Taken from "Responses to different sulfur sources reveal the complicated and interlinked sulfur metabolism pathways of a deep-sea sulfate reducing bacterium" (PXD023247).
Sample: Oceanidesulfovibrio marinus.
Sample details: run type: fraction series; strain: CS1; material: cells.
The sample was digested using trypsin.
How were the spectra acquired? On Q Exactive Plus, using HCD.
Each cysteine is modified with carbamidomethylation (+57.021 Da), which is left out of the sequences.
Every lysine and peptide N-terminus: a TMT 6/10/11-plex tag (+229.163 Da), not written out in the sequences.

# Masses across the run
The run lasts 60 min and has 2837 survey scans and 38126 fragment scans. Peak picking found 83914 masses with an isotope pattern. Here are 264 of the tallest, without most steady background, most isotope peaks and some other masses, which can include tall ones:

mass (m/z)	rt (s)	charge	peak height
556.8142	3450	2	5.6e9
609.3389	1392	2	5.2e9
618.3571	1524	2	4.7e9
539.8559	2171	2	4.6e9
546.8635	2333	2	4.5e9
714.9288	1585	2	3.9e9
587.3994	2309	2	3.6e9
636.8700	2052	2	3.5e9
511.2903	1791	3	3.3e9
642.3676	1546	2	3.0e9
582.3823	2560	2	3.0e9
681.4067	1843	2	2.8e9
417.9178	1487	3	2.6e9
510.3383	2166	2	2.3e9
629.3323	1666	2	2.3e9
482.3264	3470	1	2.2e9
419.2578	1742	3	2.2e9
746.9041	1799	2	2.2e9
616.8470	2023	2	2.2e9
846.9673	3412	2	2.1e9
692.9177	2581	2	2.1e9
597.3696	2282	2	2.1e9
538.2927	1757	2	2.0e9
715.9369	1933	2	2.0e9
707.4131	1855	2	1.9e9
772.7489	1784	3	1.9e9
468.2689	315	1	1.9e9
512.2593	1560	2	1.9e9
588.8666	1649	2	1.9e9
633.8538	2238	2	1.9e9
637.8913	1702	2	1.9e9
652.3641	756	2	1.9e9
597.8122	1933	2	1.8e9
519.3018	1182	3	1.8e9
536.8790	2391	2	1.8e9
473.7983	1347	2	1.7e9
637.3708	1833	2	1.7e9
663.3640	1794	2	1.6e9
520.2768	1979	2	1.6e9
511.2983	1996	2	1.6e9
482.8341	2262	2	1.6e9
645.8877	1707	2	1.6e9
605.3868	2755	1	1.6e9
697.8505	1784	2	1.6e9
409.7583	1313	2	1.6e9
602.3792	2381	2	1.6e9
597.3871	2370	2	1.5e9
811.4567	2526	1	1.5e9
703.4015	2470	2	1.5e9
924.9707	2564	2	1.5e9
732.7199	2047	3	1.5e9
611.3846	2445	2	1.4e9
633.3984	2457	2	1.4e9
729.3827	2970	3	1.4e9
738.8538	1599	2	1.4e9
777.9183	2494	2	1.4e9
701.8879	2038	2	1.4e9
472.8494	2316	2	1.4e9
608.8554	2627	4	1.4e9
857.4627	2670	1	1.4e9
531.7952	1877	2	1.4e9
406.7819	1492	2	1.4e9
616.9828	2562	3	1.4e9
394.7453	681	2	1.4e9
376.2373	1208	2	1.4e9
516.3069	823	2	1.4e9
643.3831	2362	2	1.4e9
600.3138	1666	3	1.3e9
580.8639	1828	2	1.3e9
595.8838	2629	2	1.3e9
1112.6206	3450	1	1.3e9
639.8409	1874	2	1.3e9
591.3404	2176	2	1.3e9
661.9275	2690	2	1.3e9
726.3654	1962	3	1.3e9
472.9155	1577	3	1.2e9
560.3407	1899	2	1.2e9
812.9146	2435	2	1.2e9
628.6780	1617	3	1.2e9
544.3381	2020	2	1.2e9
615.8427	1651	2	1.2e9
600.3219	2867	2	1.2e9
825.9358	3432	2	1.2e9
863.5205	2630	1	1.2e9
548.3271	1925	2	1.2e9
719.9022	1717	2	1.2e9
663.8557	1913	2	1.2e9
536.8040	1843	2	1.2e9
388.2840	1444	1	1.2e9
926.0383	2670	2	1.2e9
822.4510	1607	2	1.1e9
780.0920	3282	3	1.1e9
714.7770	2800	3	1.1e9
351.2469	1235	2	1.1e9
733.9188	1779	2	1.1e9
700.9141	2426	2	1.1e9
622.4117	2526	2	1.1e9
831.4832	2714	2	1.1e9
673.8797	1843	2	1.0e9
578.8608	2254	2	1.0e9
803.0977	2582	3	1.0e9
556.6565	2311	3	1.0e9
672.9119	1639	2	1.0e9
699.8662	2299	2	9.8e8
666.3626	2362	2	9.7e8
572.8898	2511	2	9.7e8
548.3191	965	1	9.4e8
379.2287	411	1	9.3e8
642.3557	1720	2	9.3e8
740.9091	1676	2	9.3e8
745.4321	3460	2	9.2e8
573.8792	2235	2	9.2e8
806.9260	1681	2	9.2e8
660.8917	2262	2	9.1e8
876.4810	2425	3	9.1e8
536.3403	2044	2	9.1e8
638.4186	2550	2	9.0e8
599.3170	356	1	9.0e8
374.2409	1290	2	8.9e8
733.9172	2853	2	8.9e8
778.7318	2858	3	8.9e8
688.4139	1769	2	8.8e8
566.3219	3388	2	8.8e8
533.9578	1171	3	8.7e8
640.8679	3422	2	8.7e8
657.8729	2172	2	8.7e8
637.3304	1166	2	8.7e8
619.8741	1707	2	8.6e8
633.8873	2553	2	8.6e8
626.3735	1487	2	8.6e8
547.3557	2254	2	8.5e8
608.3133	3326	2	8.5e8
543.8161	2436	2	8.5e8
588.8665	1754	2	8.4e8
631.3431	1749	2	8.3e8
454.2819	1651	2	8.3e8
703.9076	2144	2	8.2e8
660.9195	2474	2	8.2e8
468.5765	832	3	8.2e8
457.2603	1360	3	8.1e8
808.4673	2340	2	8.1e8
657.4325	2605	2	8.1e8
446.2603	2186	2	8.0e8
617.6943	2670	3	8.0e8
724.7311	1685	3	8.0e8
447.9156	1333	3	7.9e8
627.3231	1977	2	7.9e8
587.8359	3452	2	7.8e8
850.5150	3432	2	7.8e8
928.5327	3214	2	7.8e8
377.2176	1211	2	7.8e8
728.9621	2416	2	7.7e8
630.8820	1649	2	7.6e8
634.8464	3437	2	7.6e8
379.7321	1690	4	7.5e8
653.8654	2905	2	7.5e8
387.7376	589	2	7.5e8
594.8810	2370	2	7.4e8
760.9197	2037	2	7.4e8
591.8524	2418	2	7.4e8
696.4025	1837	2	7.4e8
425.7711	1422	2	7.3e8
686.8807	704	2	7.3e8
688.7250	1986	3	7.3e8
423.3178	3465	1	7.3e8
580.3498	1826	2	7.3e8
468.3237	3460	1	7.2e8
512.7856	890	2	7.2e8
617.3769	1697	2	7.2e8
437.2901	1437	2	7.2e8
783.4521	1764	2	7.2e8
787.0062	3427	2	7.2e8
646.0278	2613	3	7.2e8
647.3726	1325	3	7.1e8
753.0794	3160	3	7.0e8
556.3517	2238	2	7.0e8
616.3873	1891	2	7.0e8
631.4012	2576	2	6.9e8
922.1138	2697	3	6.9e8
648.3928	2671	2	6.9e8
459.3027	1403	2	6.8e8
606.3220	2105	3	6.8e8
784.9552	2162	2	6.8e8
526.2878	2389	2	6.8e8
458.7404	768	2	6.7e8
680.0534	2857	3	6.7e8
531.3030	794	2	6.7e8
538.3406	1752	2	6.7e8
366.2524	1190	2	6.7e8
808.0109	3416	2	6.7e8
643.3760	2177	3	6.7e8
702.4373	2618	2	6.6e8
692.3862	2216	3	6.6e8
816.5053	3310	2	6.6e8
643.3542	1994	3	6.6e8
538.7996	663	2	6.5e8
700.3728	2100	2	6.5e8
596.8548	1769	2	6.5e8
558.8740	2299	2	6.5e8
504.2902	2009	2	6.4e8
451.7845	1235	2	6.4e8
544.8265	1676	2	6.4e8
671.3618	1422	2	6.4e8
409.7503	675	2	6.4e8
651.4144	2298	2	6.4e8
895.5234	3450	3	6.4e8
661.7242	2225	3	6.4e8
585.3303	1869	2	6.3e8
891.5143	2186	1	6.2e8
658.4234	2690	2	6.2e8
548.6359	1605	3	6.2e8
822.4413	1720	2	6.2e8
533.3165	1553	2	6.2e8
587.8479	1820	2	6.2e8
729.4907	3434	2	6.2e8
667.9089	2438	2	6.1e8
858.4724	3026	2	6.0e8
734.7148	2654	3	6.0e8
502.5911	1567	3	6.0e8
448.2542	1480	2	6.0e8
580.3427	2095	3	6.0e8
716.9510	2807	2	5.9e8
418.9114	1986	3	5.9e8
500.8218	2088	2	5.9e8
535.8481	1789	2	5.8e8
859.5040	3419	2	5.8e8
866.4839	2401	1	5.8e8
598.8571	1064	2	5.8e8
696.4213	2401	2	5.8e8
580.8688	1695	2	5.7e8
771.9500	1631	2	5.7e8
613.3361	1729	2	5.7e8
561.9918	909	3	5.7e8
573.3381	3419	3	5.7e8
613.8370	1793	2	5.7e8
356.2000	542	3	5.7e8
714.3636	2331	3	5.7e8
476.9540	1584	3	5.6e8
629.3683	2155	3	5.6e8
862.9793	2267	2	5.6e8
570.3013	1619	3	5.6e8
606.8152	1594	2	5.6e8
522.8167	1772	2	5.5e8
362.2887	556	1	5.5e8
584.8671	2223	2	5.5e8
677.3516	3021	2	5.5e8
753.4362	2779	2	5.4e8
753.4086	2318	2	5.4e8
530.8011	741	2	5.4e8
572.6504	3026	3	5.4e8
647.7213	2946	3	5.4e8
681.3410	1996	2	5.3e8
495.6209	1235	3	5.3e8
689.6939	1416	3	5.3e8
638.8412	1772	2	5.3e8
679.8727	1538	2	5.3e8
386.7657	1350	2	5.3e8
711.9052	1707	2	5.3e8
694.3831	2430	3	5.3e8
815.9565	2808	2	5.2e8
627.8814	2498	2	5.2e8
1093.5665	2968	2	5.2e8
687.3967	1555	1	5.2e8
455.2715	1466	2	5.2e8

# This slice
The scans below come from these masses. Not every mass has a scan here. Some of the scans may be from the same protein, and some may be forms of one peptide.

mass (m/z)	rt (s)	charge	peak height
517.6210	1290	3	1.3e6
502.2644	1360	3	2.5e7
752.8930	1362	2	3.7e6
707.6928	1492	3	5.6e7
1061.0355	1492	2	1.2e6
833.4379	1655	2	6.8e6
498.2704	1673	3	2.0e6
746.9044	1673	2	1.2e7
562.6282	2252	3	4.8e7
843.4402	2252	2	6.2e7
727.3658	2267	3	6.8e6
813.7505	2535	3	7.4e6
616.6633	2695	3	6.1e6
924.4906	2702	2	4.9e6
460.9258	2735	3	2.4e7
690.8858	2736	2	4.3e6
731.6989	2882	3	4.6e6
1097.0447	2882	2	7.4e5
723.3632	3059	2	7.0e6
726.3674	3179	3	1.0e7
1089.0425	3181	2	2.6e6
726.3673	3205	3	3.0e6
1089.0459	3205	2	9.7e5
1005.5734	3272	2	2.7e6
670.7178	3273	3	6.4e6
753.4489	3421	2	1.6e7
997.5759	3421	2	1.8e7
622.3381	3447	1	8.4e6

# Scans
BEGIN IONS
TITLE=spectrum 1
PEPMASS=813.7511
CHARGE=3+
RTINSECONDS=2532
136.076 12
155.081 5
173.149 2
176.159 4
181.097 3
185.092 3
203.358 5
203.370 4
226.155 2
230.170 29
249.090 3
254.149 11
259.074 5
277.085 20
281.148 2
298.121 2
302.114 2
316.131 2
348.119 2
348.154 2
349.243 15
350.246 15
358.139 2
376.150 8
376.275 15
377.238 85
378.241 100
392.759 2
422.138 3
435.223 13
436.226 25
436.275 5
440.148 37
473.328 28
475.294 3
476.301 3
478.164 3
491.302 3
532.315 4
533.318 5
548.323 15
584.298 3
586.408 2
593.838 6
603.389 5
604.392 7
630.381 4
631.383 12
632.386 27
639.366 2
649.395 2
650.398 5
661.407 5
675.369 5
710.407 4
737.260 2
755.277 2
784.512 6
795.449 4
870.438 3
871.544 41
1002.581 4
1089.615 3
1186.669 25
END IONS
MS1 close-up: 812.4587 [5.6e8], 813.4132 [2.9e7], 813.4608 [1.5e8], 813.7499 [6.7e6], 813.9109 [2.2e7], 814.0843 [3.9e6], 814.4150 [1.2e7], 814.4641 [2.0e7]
Sequences that fit:
#1 FVYACSSSTYGDSPTLPK selected as M+1 (prob. 99%)
Source protein: SDR family oxidoreductase (E8L03_01530, A0ABX6NAR6)
Ions assigned: Imm-Y (136.076) | intact tag (230.170) | a1 (349.243) | y1 (376.275) | b1 (377.238) | y5++ (392.759) | y6++ (436.275) | y2 (473.328) | b2 (476.301) | y3 (586.408) | b3 (639.366) | b4 (710.407) | y5 (784.512) | b5 (870.438) | y6 (871.544)

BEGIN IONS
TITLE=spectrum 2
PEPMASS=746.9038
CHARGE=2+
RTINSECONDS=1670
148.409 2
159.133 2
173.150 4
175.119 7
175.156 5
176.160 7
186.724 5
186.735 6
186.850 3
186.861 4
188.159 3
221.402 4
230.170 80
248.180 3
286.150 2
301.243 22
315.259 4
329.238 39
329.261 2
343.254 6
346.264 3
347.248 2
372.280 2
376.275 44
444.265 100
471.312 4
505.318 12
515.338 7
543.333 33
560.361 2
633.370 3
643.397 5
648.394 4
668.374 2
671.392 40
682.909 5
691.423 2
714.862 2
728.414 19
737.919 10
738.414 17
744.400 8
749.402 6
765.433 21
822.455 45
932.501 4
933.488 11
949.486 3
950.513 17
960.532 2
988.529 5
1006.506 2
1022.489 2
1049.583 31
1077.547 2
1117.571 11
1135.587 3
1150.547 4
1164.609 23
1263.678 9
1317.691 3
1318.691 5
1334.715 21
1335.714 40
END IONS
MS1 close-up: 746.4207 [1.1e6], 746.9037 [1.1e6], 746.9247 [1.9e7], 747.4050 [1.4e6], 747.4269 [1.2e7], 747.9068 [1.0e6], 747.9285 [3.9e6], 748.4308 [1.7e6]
Sequences that fit:
#1 IQYDAEGALQR (prob. 90%)
Source protein: histidine kinase (E8L03_20330, A0ABX6NKB4)
Ions assigned: y1 (175.119) | intact tag (230.170) | y2-NH3 (286.150) | a1 (315.259) | b1 (343.254) | b2 (471.312) | y7 (744.400) | b4 (749.402) | b6 (949.486) | b7 (1006.506) | y9 (1022.489) | b8 (1077.547) | y10 (1150.547) | b10 (1318.691)
Probable co-eluting peptide: VDVQGPYEK (2+, m/z 746.93): y1 (376.275) | b2 (444.265) | y2 (505.318) | b3 (543.333) | b4 (671.392) | b5 (728.414) | y4 (765.433) | y5 (822.455) | y6 (950.513) | b7 (988.529) | y7 (1049.583) | b8 (1117.571) | y8 (1164.609)

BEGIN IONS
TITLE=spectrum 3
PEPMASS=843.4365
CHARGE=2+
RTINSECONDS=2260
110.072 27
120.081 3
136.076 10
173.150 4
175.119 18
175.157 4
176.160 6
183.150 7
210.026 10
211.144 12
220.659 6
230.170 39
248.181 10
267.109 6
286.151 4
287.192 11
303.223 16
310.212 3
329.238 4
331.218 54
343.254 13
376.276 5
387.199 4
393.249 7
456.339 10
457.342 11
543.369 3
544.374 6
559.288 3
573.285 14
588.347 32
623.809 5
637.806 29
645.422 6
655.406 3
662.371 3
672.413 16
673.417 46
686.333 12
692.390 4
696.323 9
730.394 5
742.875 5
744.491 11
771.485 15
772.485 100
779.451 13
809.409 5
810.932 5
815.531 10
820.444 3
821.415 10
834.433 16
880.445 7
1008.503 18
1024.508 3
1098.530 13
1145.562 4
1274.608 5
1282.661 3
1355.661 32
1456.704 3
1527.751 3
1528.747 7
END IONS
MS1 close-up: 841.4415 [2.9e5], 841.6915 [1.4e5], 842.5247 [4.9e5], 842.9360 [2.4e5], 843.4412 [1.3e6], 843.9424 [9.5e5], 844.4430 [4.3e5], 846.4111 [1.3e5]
Sequences that fit:
#1 TPSFSAYDALTQR (prob. 99%)
Source protein: SDR family oxidoreductase (E8L03_01530, A0ABX6NAR6)
Ions assigned: Imm-F (120.081) | Imm-Y (136.076) | y1 (175.119) | intact tag (230.170) | y2-NH3 (286.151) | a1 (303.223) | b1 (331.218) | y3-NH3 (387.199) | y5 (588.347) | b4 (662.371) | b6 (820.444) | p-H2O++ (834.433) | y9 (1024.508) | b8 (1098.530) | b10 (1282.661) | y12 (1355.661)

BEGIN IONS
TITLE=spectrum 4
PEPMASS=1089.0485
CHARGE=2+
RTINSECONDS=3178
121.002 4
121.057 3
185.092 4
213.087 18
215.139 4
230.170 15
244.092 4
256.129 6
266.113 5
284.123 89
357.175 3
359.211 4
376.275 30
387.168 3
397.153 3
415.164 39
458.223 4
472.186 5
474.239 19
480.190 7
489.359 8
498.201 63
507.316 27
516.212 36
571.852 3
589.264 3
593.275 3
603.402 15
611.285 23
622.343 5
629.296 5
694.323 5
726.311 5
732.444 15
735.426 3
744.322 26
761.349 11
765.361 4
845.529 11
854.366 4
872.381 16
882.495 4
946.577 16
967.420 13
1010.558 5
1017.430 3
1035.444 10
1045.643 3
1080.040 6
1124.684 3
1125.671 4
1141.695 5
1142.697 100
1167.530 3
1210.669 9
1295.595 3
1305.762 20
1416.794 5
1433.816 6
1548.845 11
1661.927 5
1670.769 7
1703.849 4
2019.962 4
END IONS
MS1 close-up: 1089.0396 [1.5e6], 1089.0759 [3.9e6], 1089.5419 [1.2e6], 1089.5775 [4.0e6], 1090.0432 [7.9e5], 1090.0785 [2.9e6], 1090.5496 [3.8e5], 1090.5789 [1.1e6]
Sequences that fit:
#1 EN(deam)GYASDSLGAFLDMK (prob. 99%)
Source protein: Aryl sulfotransferase (E8L03_13135, A0ABX6NJB9)
Ions assigned: intact tag (230.170) | b1 (359.211) | y1 (376.275) | b2 (474.239) | y2 (507.316) | y3 (622.343) | b4 (694.323) | y4 (735.426) | b5 (765.361) | y5 (882.495) | b7 (967.420) | y7 (1010.558) | p-H2O++ (1080.040) | b9 (1167.530) | y9 (1210.669) | b11 (1295.595) | b14 (1670.769) | y14 (1703.849)

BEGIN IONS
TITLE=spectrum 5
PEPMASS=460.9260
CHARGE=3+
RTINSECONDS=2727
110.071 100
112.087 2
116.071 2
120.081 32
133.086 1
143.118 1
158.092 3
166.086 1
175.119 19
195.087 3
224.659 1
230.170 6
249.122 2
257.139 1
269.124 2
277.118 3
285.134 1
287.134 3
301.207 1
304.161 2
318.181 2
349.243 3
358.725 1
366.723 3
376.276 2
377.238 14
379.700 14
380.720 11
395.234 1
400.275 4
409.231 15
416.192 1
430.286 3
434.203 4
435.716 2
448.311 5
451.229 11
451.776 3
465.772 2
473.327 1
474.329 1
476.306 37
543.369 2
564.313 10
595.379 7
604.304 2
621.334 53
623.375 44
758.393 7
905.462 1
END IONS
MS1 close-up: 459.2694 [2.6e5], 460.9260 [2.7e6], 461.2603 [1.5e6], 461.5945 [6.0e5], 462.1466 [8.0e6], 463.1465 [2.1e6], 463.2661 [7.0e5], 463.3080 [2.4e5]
Sequences that fit:
#1 FVFHGLFER (prob. 99%)
Source protein: Aryl sulfotransferase (E8L03_13135, A0ABX6NJB9)
Ions assigned: Imm-H (110.071) | Imm-R-NH3 (112.087) | Imm-F (120.081) | y1-NH3 (158.092) | y1 (175.119) | internal HG (195.087) | intact tag (230.170) | internal FE-CO (249.122) | internal FH-CO (257.139) | internal FE (277.118) | internal FH (285.134) | y2-NH3 (287.134) | y2 (304.161) | internal GLF (318.181) | a1 (349.243) | b1 (377.238) | y6++ (379.700) | b4++ (380.720) | b5++ (409.231) | y3-NH3 (434.203) | a2 (448.311) | y3 (451.229) | b6++ (465.772) | b2 (476.306) | y4 (564.313) | a3 (595.379) | y5-NH3 (604.304) | y5 (621.334) | b3 (623.375) | y6 (758.393) | y7 (905.462)

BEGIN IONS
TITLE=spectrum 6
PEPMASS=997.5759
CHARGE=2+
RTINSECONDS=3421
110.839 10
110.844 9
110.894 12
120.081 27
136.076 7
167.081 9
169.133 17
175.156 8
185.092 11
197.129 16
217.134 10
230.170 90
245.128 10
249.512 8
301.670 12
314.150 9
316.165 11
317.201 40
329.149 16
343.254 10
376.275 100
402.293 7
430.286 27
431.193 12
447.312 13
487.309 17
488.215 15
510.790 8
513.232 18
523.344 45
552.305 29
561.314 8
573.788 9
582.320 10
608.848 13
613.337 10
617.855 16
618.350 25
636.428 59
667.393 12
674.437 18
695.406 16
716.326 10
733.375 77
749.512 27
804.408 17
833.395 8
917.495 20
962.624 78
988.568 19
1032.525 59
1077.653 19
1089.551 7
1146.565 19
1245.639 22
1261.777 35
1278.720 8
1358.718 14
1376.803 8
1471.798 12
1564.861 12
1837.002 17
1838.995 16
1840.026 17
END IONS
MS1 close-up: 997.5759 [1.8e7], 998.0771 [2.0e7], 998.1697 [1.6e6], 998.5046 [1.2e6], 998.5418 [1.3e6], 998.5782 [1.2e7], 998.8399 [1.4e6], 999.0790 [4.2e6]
Sequences that fit:
#1 SLGMDALDGGVILFK (prob. 99%)
Source protein: UDP-N-acetylmuramoyl-tripeptide--D-alanyl-D-alanine ligase (murF, A0ABX6NGI0)
Ions assigned: Imm-F (120.081) | intact tag (230.170) | b1 (317.201) | y1 (376.275) | a2 (402.293) | b2 (430.286) | internal MDAL (431.193) | b3 (487.309) | y2 (523.344) | b4 (618.350) | y3 (636.428) | b5 (733.375) | y4 (749.512) | b6 (804.408) | b7 (917.495) | y7 (962.624) | p-H2O++ (988.568) | b8 (1032.525) | y8 (1077.653) | b9 (1089.551) | b10 (1146.565) | b11 (1245.639) | y10 (1261.777) | b12 (1358.718) | y11 (1376.803) | b13 (1471.798) | y13 (1564.861)

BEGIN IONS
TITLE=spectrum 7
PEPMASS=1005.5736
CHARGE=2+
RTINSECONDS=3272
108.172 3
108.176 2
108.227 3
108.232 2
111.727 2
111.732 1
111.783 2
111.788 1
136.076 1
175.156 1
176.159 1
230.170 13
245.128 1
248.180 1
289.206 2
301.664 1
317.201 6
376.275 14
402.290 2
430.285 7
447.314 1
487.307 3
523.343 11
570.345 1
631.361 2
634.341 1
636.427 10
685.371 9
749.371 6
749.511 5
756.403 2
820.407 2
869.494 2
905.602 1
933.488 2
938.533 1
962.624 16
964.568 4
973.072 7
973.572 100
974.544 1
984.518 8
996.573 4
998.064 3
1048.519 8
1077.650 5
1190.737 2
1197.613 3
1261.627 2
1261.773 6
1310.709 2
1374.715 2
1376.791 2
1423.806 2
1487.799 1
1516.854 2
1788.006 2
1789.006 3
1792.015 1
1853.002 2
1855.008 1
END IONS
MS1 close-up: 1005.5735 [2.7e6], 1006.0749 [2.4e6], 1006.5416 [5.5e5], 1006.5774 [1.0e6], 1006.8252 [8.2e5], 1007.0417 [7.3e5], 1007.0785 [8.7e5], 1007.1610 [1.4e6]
Relative to scan 6, this peptide measures about 16.00 Da heavier. Recurring here: that scan's y1, y2, y3, y4, y7, y8, y10 and y11. Moved by the same mass: that scan's b4 to 634.341, b5 to 749.371, b6 to 820.407, b7 to 933.488, b8 to 1048.519.
Sequences that fit:
#1 SLGM(ox)DALDGGVILFK (prob. 99%)
Source protein: UDP-N-acetylmuramoyl-tripeptide--D-alanyl-D-alanine ligase (murF, A0ABX6NGI0)
Ions assigned: intact tag (230.170) | a1 (289.206) | b1 (317.201) | y1 (376.275) | a2 (402.290) | b2 (430.285) | b3 (487.307) | y2 (523.343) | b4-CH4SO (570.345) | b4 (634.341) | y3 (636.427) | b5-CH4SO (685.371) | b5 (749.371) | y4 (749.511) | b6-CH4SO (756.403) | b6 (820.407) | b7-CH4SO (869.494) | y6 (905.602) | b7 (933.488) | y7 (962.624) | p-CH4SO++ (973.572) | b8-CH4SO (984.518) | p-H2O++ (996.573) | b8 (1048.519) | y8 (1077.650) | y9 (1190.737) | b11 (1261.627) | y10 (1261.773) | b12-CH4SO (1310.709) | b12 (1374.715) | y11 (1376.791) | b13-CH4SO (1423.806) | b13 (1487.799) | y13-CH4SO (1516.854)

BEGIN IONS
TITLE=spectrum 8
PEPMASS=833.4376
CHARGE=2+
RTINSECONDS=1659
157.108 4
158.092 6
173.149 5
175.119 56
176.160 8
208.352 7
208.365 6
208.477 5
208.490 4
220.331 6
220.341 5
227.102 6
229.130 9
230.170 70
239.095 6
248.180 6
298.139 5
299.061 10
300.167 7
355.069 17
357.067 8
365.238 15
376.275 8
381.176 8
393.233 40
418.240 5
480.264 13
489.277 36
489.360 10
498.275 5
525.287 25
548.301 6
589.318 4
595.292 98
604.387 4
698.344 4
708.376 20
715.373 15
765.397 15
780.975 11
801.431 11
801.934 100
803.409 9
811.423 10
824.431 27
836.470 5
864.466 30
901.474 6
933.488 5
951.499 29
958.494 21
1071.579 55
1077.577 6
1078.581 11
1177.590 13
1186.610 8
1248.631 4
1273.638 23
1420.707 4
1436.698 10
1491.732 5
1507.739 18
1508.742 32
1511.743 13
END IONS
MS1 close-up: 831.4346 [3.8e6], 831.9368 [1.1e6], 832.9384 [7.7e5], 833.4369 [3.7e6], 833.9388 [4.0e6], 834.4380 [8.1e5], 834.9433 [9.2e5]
Sequences that fit:
#1 YSDLGVSPEATAAR (prob. 99%)
Source protein: histidine kinase (E8L03_20330, A0ABX6NKB4)
Ions assigned: y1-H2O (157.108) | y1-NH3 (158.092) | y1 (175.119) | internal PE (227.102) | y2-NH3 (229.130) | intact tag (230.170) | internal PEA (298.139) | y3-NH3 (300.167) | a1 (365.238) | b1 (393.233) | y4 (418.240) | b2 (480.264) | y5 (489.277) | b3 (595.292) | y7-NH3 (698.344) | b4 (708.376) | y7 (715.373) | b5 (765.397) | p-H2O++ (824.431) | a6 (836.470) | b6 (864.466) | y9 (901.474) | b7-H2O (933.488) | b7 (951.499) | y10 (958.494) | y11 (1071.579) | b9 (1177.590) | y12 (1186.610) | b10 (1248.631) | y13 (1273.638) | b12 (1420.707)

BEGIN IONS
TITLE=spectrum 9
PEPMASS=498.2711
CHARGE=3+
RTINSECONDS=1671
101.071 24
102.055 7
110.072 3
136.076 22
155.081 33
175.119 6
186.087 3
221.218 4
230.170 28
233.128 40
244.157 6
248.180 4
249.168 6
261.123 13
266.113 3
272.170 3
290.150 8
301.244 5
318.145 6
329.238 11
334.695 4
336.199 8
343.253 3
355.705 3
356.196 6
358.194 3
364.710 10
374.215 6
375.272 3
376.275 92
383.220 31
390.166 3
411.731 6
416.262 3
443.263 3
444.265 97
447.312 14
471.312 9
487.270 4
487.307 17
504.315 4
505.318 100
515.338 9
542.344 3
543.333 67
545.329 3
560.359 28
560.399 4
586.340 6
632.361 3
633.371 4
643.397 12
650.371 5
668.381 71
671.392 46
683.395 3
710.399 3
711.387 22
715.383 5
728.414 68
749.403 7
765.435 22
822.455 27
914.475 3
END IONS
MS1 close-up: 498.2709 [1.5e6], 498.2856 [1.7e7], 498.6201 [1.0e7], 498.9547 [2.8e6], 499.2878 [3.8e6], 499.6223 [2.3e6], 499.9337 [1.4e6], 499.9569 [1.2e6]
Same neutral mass as scan 2, in a different charge state and at about the same time. Shared peaks include that scan's b1, b2, b4 and y1.
Sequences that fit:
#1 IQYDAEGALQR (prob. 90%)
Source protein: histidine kinase (E8L03_20330, A0ABX6NKB4)
Ions assigned: Imm-Q (101.071) | Imm-E (102.055) | Imm-Y (136.076) | y1 (175.119) | intact tag (230.170) | b1 (343.253) | y3 (416.262) | b2 (471.312) | b4 (749.403)
Probable co-eluting peptide: VDVQGPYEK (3+, m/z 498.29): y1 (376.275) | b2 (444.265) | y2 (505.318) | b3 (543.333) | y3 (668.381) | b4 (671.392) | b5 (728.414) | y4 (765.435) | y5 (822.455)

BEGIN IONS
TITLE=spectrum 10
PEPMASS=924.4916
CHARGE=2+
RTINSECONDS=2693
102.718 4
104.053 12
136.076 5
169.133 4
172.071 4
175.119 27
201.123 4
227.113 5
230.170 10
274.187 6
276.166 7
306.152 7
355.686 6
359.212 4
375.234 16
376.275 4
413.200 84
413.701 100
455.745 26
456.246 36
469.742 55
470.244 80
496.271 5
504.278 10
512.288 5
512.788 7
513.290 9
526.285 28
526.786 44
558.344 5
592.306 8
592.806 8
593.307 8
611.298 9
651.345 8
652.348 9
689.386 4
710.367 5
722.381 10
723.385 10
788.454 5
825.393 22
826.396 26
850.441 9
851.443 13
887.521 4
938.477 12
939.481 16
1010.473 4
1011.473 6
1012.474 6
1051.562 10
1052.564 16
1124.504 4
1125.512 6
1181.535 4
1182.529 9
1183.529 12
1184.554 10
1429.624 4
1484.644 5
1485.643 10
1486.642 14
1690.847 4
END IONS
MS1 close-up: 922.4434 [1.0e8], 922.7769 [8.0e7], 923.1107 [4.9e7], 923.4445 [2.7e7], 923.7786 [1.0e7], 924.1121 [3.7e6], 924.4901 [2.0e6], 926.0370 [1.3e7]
Sequences that fit:
#1 GSLAMVVLQGEEETR (prob. 90%)
Source protein: Aryl sulfotransferase (E8L03_13135, A0ABX6NJB9)
Ions assigned: Imm-M (104.053) | y1 (175.119) | intact tag (230.170) | y2 (276.166) | b4 (558.344) | b5 (689.386) | b6 (788.454) | b7 (887.521)

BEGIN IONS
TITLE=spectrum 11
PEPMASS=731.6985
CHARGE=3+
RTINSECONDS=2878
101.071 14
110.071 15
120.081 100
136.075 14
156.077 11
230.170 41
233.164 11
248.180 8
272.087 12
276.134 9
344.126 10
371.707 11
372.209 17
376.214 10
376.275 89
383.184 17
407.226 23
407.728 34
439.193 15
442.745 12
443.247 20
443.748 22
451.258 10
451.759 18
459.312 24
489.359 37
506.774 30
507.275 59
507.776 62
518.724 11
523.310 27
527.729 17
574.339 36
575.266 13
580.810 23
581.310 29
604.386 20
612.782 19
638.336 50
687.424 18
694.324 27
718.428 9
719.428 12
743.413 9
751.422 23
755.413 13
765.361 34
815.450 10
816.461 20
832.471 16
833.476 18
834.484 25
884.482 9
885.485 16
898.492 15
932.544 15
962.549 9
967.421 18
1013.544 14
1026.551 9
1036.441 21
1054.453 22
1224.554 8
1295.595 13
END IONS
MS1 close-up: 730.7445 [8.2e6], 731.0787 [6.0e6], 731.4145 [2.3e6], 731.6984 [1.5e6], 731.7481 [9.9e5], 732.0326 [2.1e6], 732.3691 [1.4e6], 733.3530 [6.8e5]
Against scan 4, this peptide measures about 15.99 Da heavier. Recurring here: that scan's b4, b5, b7, b11 and y1. Moved by the same mass: that scan's y2 to 523.310, y3 to 638.336, y4 to 751.422, y5 to 898.492, y7 to 1026.551.
Sequences that fit:
#1 EN(deam)GYASDSLGAFLDM(ox)K (prob. 95%)
Source protein: Aryl sulfotransferase (E8L03_13135, A0ABX6NJB9)
Ions assigned: Imm-F (120.081) | Imm-Y (136.075) | intact tag (230.170) | internal GAF (276.134) | y4++ (376.214) | y1 (376.275) | y2-CH4SO (459.312) | y2 (523.310) | y3-CH4SO (574.339) | y3 (638.336) | y4-CH4SO (687.424) | b4 (694.324) | y4 (751.422) | b5 (765.361) | y5 (898.492) | y7-CH4SO (962.549) | b7 (967.421) | y7 (1026.551) | b8-H2O (1036.441) | b8 (1054.453) | b10 (1224.554) | b11 (1295.595)

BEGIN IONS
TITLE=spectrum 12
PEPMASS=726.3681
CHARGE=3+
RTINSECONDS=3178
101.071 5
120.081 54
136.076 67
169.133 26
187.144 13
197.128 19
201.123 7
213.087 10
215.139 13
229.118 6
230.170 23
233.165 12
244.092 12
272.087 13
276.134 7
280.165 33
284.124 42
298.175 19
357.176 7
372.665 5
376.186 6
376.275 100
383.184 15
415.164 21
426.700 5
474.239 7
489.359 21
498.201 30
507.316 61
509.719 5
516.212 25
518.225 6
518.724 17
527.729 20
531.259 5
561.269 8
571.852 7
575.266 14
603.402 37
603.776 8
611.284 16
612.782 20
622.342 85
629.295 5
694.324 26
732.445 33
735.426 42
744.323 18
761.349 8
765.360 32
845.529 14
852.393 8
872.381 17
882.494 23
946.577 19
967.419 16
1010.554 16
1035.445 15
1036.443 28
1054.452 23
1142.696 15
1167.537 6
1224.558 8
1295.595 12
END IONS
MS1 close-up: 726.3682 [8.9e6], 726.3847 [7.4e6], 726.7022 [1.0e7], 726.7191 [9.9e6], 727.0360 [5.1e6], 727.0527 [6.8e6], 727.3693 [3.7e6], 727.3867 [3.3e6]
Same neutral mass as scan 4, in a different charge state and at about the same time. Recurring here: that scan's b9, b11, y1, y2, y3, y4, y5 and y7.
Sequences that fit:
#1 EN(deam)GYASDSLGAFLDMK (prob. 98%)
Source protein: Aryl sulfotransferase (E8L03_13135, A0ABX6NJB9)
Ions assigned: Imm-F (120.081) | Imm-Y (136.076) | internal SL (201.123) | internal LD (229.118) | intact tag (230.170) | internal GAF (276.134) | internal FLD (376.186) | y1 (376.275) | b2 (474.239) | y2 (507.316) | b3 (531.259) | y3 (622.342) | b4 (694.324) | y4 (735.426) | b5 (765.360) | b6 (852.393) | y5 (882.494) | b7 (967.419) | y7 (1010.554) | b8-H2O (1036.443) | b8 (1054.452) | b9 (1167.537) | b10 (1224.558) | b11 (1295.595)

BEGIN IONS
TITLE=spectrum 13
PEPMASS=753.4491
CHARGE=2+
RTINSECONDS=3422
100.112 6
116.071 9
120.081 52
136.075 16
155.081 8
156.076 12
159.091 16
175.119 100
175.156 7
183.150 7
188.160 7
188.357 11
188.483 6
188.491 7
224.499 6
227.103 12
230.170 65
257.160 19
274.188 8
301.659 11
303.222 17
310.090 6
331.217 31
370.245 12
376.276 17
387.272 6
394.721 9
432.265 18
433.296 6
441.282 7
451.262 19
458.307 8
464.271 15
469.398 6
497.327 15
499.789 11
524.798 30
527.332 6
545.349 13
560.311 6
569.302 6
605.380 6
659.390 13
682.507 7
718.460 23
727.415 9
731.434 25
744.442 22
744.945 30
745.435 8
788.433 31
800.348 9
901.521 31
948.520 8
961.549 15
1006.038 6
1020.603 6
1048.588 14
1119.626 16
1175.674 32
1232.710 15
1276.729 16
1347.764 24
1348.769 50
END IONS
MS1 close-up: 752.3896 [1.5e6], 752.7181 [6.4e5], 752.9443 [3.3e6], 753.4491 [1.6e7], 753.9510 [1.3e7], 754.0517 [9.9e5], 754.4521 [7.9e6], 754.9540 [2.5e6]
Sequences that fit:
#1 TTLNELFALVR (prob. 99%)
Source protein: SDR family oxidoreductase (E8L03_01530, A0ABX6NAR6)
Ions assigned: Imm-F (120.081) | y1 (175.119) | intact tag (230.170) | y2-NH3 (257.160) | y2 (274.188) | a1 (303.222) | b1 (331.217) | y3-NH3 (370.245) | y3 (387.272) | b2 (432.265) | y4-NH3 (441.282) | y4 (458.307) | b3-H2O (527.332) | b3 (545.349) | y5 (605.380) | b4 (659.390) | y6 (718.460) | p-H2O++ (744.442) | p-NH3++ (744.945) | b5 (788.433) | b6 (901.521) | y8 (961.549) | b7 (1048.588) | b8 (1119.626) | y10 (1175.674) | b9 (1232.710)

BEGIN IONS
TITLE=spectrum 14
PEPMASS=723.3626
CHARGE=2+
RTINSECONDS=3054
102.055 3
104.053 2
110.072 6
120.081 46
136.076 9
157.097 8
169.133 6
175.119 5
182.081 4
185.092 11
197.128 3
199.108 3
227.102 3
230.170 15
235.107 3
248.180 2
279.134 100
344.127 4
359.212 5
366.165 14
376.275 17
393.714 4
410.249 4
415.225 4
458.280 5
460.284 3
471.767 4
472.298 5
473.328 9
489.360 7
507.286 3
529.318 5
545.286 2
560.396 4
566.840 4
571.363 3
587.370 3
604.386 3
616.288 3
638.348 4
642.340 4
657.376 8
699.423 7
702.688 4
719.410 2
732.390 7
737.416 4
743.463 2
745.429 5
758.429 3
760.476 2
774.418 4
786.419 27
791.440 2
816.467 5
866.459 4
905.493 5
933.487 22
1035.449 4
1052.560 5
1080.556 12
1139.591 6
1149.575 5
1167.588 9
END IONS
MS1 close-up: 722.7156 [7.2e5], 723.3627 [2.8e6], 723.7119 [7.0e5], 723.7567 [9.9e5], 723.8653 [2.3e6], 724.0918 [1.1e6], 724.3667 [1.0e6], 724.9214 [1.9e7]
Sequences that fit:
#1 ELGQEFFSPY (prob. 99%)
Source protein: Aryl sulfotransferase (E8L03_13135, A0ABX6NJB9)
Ions assigned: Imm-E (102.055) | Imm-F (120.081) | Imm-Y (136.076) | internal SP-CO (157.097) | y1 (182.081) | internal SP (185.092) | intact tag (230.170) | internal FS (235.107) | y2 (279.134) | b1 (359.212) | y3 (366.165) | b2 (472.298) | b3 (529.318) | b4 (657.376) | a5 (758.429) | b5 (786.419) | a6 (905.493) | b6 (933.487) | a7 (1052.560) | b7 (1080.556) | a8 (1139.591) | b8-H2O (1149.575) | b8 (1167.588)

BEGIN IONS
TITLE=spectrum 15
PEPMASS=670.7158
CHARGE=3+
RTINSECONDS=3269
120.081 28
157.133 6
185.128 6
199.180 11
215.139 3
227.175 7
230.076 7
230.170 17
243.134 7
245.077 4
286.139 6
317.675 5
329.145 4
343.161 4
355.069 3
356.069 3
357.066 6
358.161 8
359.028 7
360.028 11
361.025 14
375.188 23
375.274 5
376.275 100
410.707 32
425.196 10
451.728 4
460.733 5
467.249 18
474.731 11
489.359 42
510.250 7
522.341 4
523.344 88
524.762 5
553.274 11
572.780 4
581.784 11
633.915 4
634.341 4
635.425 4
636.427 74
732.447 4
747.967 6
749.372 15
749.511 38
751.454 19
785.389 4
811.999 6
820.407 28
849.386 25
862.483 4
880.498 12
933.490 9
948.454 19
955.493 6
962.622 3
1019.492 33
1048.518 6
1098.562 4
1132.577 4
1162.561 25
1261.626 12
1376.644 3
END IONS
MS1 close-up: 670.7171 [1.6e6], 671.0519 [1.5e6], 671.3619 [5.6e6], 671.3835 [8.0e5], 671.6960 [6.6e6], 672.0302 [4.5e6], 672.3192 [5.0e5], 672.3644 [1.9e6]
Same neutral mass as scan 7, at another charge and at about the same time. Shared peaks include scan 7's b7, b8, b11, y1, y2, y3, y4 and y7.
Sequences that fit:
#1 SLGM(ox)DALDGGVILFK (prob. 99%)
Source protein: UDP-N-acetylmuramoyl-tripeptide--D-alanyl-D-alanine ligase (murF, A0ABX6NGI0)
Ions assigned: Imm-F (120.081) | internal AL-CO (157.133) | internal AL (185.128) | internal IL-CO (199.180) | internal IL (227.175) | internal DGG (230.076) | intact tag (230.170) | internal LDG (286.139) | internal DGGV (329.145) | internal LDGG (343.161) | y1 (376.275) | y2 (523.344) | b4 (634.341) | y3 (636.427) | b5 (749.372) | y4 (749.511) | b6 (820.407) | b7 (933.490) | y7 (962.622) | b8 (1048.518) | b10-CH4SO (1098.562) | b10 (1162.561) | b11 (1261.626)
Probable co-eluting peptide: LM(ox)EDDVALEDFLK (3+, m/z 671.36): y2 (489.359) | y4 (751.454) | b5 (849.386) | y5 (880.498) | b6 (948.454) | b7 (1019.492) | b8 (1132.577) | b10 (1376.644)

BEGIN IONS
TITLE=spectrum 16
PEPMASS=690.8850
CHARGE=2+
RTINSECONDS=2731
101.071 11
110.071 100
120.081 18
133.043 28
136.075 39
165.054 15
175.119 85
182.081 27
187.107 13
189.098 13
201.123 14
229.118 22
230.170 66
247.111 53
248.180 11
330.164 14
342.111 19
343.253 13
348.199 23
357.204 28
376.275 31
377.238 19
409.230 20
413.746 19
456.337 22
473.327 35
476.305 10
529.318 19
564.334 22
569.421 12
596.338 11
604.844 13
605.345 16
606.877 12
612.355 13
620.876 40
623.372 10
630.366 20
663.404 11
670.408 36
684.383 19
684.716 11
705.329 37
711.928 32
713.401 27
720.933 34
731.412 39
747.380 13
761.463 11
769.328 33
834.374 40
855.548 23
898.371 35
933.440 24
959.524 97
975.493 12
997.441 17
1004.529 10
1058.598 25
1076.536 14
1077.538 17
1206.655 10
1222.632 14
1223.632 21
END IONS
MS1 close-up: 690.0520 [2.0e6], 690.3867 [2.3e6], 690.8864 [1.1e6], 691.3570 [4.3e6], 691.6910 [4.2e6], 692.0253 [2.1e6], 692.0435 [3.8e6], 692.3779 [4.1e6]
The same neutral mass as scan 5, at another charge and at about the same time. The peaks in common include scan 5's b1, b2, b3, b5++ and y1.
Sequences that fit:
#1 FVFHGLFER (prob. 95%)
Source protein: Aryl sulfotransferase (E8L03_13135, A0ABX6NJB9)
Ions assigned: Imm-H (110.071) | Imm-F (120.081) | y1 (175.119) | intact tag (230.170) | b1 (377.238) | b5++ (409.230) | b2 (476.305) | b3 (623.372) | y8 (1004.529) | b8 (1206.655)

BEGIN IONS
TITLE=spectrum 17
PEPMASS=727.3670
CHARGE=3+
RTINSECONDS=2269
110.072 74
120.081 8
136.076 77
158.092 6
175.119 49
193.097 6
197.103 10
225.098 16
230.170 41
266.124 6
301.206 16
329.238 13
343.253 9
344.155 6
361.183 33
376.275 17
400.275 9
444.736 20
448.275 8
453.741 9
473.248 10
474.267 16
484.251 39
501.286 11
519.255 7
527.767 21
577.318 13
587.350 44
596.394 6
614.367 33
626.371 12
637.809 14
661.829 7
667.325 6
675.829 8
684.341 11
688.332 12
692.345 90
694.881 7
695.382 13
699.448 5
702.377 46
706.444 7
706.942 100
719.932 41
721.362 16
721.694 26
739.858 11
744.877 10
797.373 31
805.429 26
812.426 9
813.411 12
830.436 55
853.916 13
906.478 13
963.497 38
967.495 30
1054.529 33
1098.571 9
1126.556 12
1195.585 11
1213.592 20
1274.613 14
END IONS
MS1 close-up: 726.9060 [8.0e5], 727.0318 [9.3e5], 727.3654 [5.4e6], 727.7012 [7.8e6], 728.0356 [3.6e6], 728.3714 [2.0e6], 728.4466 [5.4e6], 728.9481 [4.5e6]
Sequences that fit:
#1 AFEDITGYSHQDLIGER (prob. 99%)
Source protein: PAS domain S-box protein (DQK91_16350, A0A6P1ZER2)
Ions assigned: Imm-H (110.072) | Imm-F (120.081) | Imm-Y (136.076) | y1-NH3 (158.092) | y1 (175.119) | internal SH-CO (197.103) | internal SH (225.098) | intact tag (230.170) | internal HQ (266.124) | b1 (301.206) | y3-NH3 (344.155) | y3 (361.183) | b2 (448.275) | y4 (474.267) | y8++ (484.251) | y9-NH3++ (519.255) | y9++ (527.767) | b3 (577.318) | y5 (587.350) | y11++ (637.809) | b10++ (675.829) | y12++ (688.332) | b4 (692.345) | y6 (702.377) | p-H2O+++ (721.362) | p-NH3+++ (721.694) | b11++ (739.858) | y13++ (744.877) | b12++ (797.373) | b5 (805.429) | y7-H2O (812.426) | y7-NH3 (813.411) | y7 (830.436) | b13++ (853.916) | b6 (906.478) | b7 (963.497) | y8 (967.495) | y9 (1054.529) | a8 (1098.571) | b8 (1126.556) | b9-H2O (1195.585) | b9 (1213.592) | y11 (1274.613)

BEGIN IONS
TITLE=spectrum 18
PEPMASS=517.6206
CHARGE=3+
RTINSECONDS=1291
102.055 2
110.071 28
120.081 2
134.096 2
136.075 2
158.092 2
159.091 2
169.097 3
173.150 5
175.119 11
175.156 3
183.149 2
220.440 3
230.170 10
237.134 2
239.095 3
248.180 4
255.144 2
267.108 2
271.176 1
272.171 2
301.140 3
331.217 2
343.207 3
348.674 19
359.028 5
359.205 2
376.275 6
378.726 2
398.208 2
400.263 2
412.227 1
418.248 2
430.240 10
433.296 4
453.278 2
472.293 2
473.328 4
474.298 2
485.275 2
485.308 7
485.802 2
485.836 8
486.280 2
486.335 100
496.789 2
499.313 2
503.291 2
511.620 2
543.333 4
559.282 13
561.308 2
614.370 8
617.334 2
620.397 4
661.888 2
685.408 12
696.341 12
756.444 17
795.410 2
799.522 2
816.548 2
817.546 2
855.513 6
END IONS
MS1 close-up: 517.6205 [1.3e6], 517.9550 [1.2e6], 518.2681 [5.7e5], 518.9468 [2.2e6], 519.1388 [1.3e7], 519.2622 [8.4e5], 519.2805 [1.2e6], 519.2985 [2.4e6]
Sequences that fit:
#1 ELAAAAVHEASPR (prob. 99%)
Source protein: PAS domain S-box protein (DQK91_16350, A0A6P1ZER2)
Ions assigned: Imm-E (102.055) | Imm-H (110.071) | y1-NH3 (158.092) | y1 (175.119) | intact tag (230.170) | internal VH (237.134) | y2-NH3 (255.144) | internal HE (267.108) | y2 (272.171) | a1 (331.217) | y6++ (348.674) | y3 (359.205) | y7++ (398.208) | y4-H2O (412.227) | y4 (430.240) | b2 (472.293) | b8++ (496.789) | p-H2O+++ (511.620) | b3 (543.333) | y5 (559.282) | b9++ (561.308) | b4 (614.370) | b5 (685.408) | y6 (696.341) | b6 (756.444) | y7 (795.410) | b7 (855.513)

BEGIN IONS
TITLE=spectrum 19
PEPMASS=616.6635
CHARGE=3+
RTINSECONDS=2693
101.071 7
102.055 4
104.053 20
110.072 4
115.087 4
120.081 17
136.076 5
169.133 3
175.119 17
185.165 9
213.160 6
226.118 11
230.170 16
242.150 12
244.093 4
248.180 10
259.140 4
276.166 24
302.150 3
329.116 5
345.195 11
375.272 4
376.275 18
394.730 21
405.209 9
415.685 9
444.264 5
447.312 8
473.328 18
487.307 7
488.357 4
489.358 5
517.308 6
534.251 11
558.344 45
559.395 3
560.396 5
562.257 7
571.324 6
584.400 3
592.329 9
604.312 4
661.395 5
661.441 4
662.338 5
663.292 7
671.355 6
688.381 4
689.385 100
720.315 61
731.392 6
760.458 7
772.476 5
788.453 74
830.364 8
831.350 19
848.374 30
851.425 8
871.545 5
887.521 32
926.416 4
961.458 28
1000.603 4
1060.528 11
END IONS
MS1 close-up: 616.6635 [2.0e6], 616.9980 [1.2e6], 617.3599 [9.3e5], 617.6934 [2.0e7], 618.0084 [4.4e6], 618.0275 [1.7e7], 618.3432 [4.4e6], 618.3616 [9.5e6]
Same neutral mass as scan 10, at another charge and at about the same time. The peaks in common include scan 10's b4, b5, b6, b7, y1 and y2.
Sequences that fit:
#1 GSLAMVVLQGEEETR (prob. 99%)
Source protein: Aryl sulfotransferase (E8L03_13135, A0ABX6NJB9)
Ions assigned: Imm-Q (101.071) | Imm-E (102.055) | Imm-M (104.053) | y1 (175.119) | internal VL-CO (185.165) | internal VL (213.160) | intact tag (230.170) | internal LQ (242.150) | y2-NH3 (259.140) | y2 (276.166) | y3 (405.209) | y7-H2O++ (415.685) | b3 (487.307) | y4 (534.251) | b4 (558.344) | y5 (663.292) | b5 (689.385) | y6 (720.315) | a6 (760.458) | b6 (788.453) | y7-H2O (830.364) | y7-NH3 (831.350) | y7 (848.374) | b7 (887.521) | y8 (961.458) | b8 (1000.603) | y9 (1060.528)

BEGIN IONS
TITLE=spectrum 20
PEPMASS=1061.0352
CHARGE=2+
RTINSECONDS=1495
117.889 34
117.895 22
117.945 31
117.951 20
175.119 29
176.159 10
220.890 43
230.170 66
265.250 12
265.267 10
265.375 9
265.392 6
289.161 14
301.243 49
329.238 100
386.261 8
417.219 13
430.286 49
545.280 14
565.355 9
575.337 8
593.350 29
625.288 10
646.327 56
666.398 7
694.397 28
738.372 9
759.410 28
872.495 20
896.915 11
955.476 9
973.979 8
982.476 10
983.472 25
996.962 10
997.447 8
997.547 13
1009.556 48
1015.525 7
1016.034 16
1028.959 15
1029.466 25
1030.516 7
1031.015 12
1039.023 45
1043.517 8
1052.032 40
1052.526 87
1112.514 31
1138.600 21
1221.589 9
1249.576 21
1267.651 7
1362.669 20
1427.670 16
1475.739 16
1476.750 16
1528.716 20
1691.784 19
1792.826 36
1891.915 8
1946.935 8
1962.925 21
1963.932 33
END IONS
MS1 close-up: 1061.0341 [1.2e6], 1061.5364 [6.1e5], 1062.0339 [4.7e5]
Sequences that fit:
#1 VTYTCEEHLITQQNR (prob. 99%)
Source protein: Aryl sulfotransferase (E8L03_13135, A0ABX6NJB9)
Ions assigned: y1 (175.119) | intact tag (230.170) | y2 (289.161) | a1 (301.243) | b1 (329.238) | y3 (417.219) | b2 (430.286) | y4 (545.280) | a3 (565.355) | b3-H2O (575.337) | b3 (593.350) | b8++ (625.288) | y5 (646.327) | a4 (666.398) | b4 (694.397) | b10++ (738.372) | y6 (759.410) | y7 (872.495) | y14++ (896.915) | a6 (955.476) | b14++ (973.979) | b6 (983.472) | y8 (1009.556) | p-H2O++ (1052.032) | p-NH3++ (1052.526) | b7 (1112.514) | y9 (1138.600) | b8 (1249.576) | y10 (1267.651) | b9 (1362.669) | y11 (1427.670) | b10 (1475.739) | b10 M+1 (1476.750) | y12 (1528.716) | y13 (1691.784) | y14 (1792.826) | b14 (1946.935)

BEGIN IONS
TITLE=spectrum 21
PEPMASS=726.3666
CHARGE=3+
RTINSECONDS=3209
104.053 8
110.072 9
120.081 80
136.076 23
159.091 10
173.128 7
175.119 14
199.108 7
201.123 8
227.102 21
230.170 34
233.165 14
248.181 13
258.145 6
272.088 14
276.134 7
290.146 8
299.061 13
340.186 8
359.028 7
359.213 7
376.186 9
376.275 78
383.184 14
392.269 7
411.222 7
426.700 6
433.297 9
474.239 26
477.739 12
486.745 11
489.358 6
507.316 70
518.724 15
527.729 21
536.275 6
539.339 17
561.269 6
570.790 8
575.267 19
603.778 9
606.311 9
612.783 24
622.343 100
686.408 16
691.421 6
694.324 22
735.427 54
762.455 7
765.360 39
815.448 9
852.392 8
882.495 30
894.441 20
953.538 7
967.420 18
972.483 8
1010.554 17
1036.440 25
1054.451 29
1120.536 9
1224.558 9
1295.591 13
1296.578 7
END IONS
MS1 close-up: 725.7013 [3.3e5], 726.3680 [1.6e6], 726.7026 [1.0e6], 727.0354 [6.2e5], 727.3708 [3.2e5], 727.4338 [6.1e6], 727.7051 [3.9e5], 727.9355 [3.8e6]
Same neutral mass as scan 4, in a different charge state. Recurring here: scan 4's b7, b11, y1, y2, y3, y4, y5 and y7.
Sequences that fit:
#1 EN(deam)GYASDSLGAFLDMK (prob. 99%)
Source protein: Aryl sulfotransferase (E8L03_13135, A0ABX6NJB9)
Ions assigned: Imm-M (104.053) | Imm-F (120.081) | Imm-Y (136.076) | internal SL-CO (173.128) | internal SL (201.123) | intact tag (230.170) | internal SLG (258.145) | internal GAF (276.134) | b1 (359.213) | internal FLD (376.186) | y1 (376.275) | b2 (474.239) | y2 (507.316) | y3 (622.343) | b4 (694.324) | y4 (735.427) | b5 (765.360) | b6 (852.392) | y5 (882.495) | y6 (953.538) | b7 (967.420) | y7 (1010.554) | b8-H2O (1036.440) | b8 (1054.451) | b10 (1224.558) | b11 (1295.591)

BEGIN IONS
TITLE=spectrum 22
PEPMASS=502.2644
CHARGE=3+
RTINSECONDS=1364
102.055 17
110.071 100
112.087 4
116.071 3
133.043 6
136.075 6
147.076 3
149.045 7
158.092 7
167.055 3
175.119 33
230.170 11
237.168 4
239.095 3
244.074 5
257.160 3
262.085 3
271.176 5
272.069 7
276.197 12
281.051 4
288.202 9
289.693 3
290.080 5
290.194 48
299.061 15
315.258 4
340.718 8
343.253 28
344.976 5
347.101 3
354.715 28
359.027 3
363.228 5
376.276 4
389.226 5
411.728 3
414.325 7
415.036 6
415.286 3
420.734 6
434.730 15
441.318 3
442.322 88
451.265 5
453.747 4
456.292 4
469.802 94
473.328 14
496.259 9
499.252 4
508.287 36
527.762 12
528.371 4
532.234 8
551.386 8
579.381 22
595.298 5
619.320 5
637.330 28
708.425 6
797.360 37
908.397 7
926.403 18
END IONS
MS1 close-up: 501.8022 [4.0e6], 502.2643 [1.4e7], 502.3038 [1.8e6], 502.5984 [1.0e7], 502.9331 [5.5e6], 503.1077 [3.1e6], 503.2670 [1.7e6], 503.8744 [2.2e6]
Sequences that fit:
#1 LVHECEGYLR (prob. 99%)
Source protein: Uncharacterized protein (DQK91_04265, A0A6P1ZNH6)
Ions assigned: Imm-E (102.055) | Imm-H (110.071) | Imm-R-NH3 (112.087) | Imm-C(cam) (133.043) | Imm-Y (136.075) | y1-NH3 (158.092) | y1 (175.119) | intact tag (230.170) | internal EC-CO (262.085) | y2-NH3 (271.176) | internal EC-H2O (272.069) | y2 (288.202) | internal EC (290.080) | b3++ (290.194) | a1 (315.258) | b1 (343.253) | internal CEG (347.101) | b4++ (354.715) | a2 (414.325) | b5++ (434.730) | b2 (442.322) | y3 (451.265) | p-H2O+++ (496.259) | b6++ (499.252) | y4 (508.287) | b7++ (527.762) | y8++ (532.234) | a3 (551.386) | b3 (579.381) | y5-H2O (619.320) | y5 (637.330) | b4 (708.425) | y6 (797.360) | y7-H2O (908.397) | y7 (926.403)

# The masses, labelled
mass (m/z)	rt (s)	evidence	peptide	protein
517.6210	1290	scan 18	ELAAAAVHEASPR	PAS domain S-box protein (A0A6P1ZER2)
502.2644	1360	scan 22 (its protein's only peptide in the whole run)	LVHECEGYLR	Uncharacterized protein (A0A6P1ZNH6) (rests on one peptide)
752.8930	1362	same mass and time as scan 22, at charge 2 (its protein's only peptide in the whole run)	LVHECEGYLR	Uncharacterized protein (A0A6P1ZNH6) (rests on one peptide)
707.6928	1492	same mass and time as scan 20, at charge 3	VTYTCEEHLITQQNR	Aryl sulfotransferase (A0ABX6NJB9)
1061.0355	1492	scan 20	VTYTCEEHLITQQNR	Aryl sulfotransferase (A0ABX6NJB9)
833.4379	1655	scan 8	YSDLGVSPEATAAR	histidine kinase (A0ABX6NKB4)
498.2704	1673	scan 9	IQYDAEGALQR	histidine kinase (A0ABX6NKB4)
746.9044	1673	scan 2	IQYDAEGALQR	histidine kinase (A0ABX6NKB4)
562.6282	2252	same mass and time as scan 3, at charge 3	TPSFSAYDALTQR	SDR family oxidoreductase (A0ABX6NAR6)
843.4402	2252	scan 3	TPSFSAYDALTQR	SDR family oxidoreductase (A0ABX6NAR6)
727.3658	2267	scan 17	AFEDITGYSHQDLIGER	PAS domain S-box protein (A0A6P1ZER2)
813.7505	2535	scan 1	FVYACSSSTYGDSPTLPK selected as M+1	SDR family oxidoreductase (A0ABX6NAR6)
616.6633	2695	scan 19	GSLAMVVLQGEEETR	Aryl sulfotransferase (A0ABX6NJB9)
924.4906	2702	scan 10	GSLAMVVLQGEEETR	Aryl sulfotransferase (A0ABX6NJB9)
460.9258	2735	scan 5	FVFHGLFER	Aryl sulfotransferase (A0ABX6NJB9)
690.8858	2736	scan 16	FVFHGLFER	Aryl sulfotransferase (A0ABX6NJB9)
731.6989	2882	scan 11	EN(deam)GYASDSLGAFLDM(ox)K	Aryl sulfotransferase (A0ABX6NJB9)
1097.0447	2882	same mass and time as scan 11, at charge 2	EN(deam)GYASDSLGAFLDM(ox)K	Aryl sulfotransferase (A0ABX6NJB9)
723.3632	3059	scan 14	ELGQEFFSPY	Aryl sulfotransferase (A0ABX6NJB9)
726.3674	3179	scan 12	EN(deam)GYASDSLGAFLDMK	Aryl sulfotransferase (A0ABX6NJB9)
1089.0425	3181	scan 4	EN(deam)GYASDSLGAFLDMK	Aryl sulfotransferase (A0ABX6NJB9)
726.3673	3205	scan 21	EN(deam)GYASDSLGAFLDMK	Aryl sulfotransferase (A0ABX6NJB9)
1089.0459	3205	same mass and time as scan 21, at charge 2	EN(deam)GYASDSLGAFLDMK	Aryl sulfotransferase (A0ABX6NJB9)
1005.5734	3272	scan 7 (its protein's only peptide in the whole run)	SLGM(ox)DALDGGVILFK	murF (rests on one peptide)
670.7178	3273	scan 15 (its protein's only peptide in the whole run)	SLGM(ox)DALDGGVILFK	murF (rests on one peptide)
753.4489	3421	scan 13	TTLNELFALVR	SDR family oxidoreductase (A0ABX6NAR6)
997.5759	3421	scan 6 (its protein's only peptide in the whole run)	SLGMDALDGGVILFK	murF (rests on one peptide)
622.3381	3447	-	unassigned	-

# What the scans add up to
- Scans 1, 3 and 13: 3 peptides of SDR family oxidoreductase (E8L03_01530, A0ABX6NAR6). These scans cover residues 6-18, 144-161 and 280-290 of its 353 residues.
- Scans 2, 8 and 9: 2 peptides of histidine kinase (E8L03_20330, A0ABX6NKB4). These scans cover residues 89-102 and 383-393 of its 804 residues.
- Scans 4, 5, 10, 11, 12, 14, 16, 19, 20 and 21: 5 peptides of Aryl sulfotransferase (E8L03_13135, A0ABX6NJB9). These scans cover residues 5-19, 410-419, 441-456 and 544-567 of its 626 residues.
- Scans 17 and 18: 2 peptides of PAS domain S-box protein (DQK91_16350, A0A6P1ZER2). These scans cover residues 36-52 and 183-195 of its 456 residues.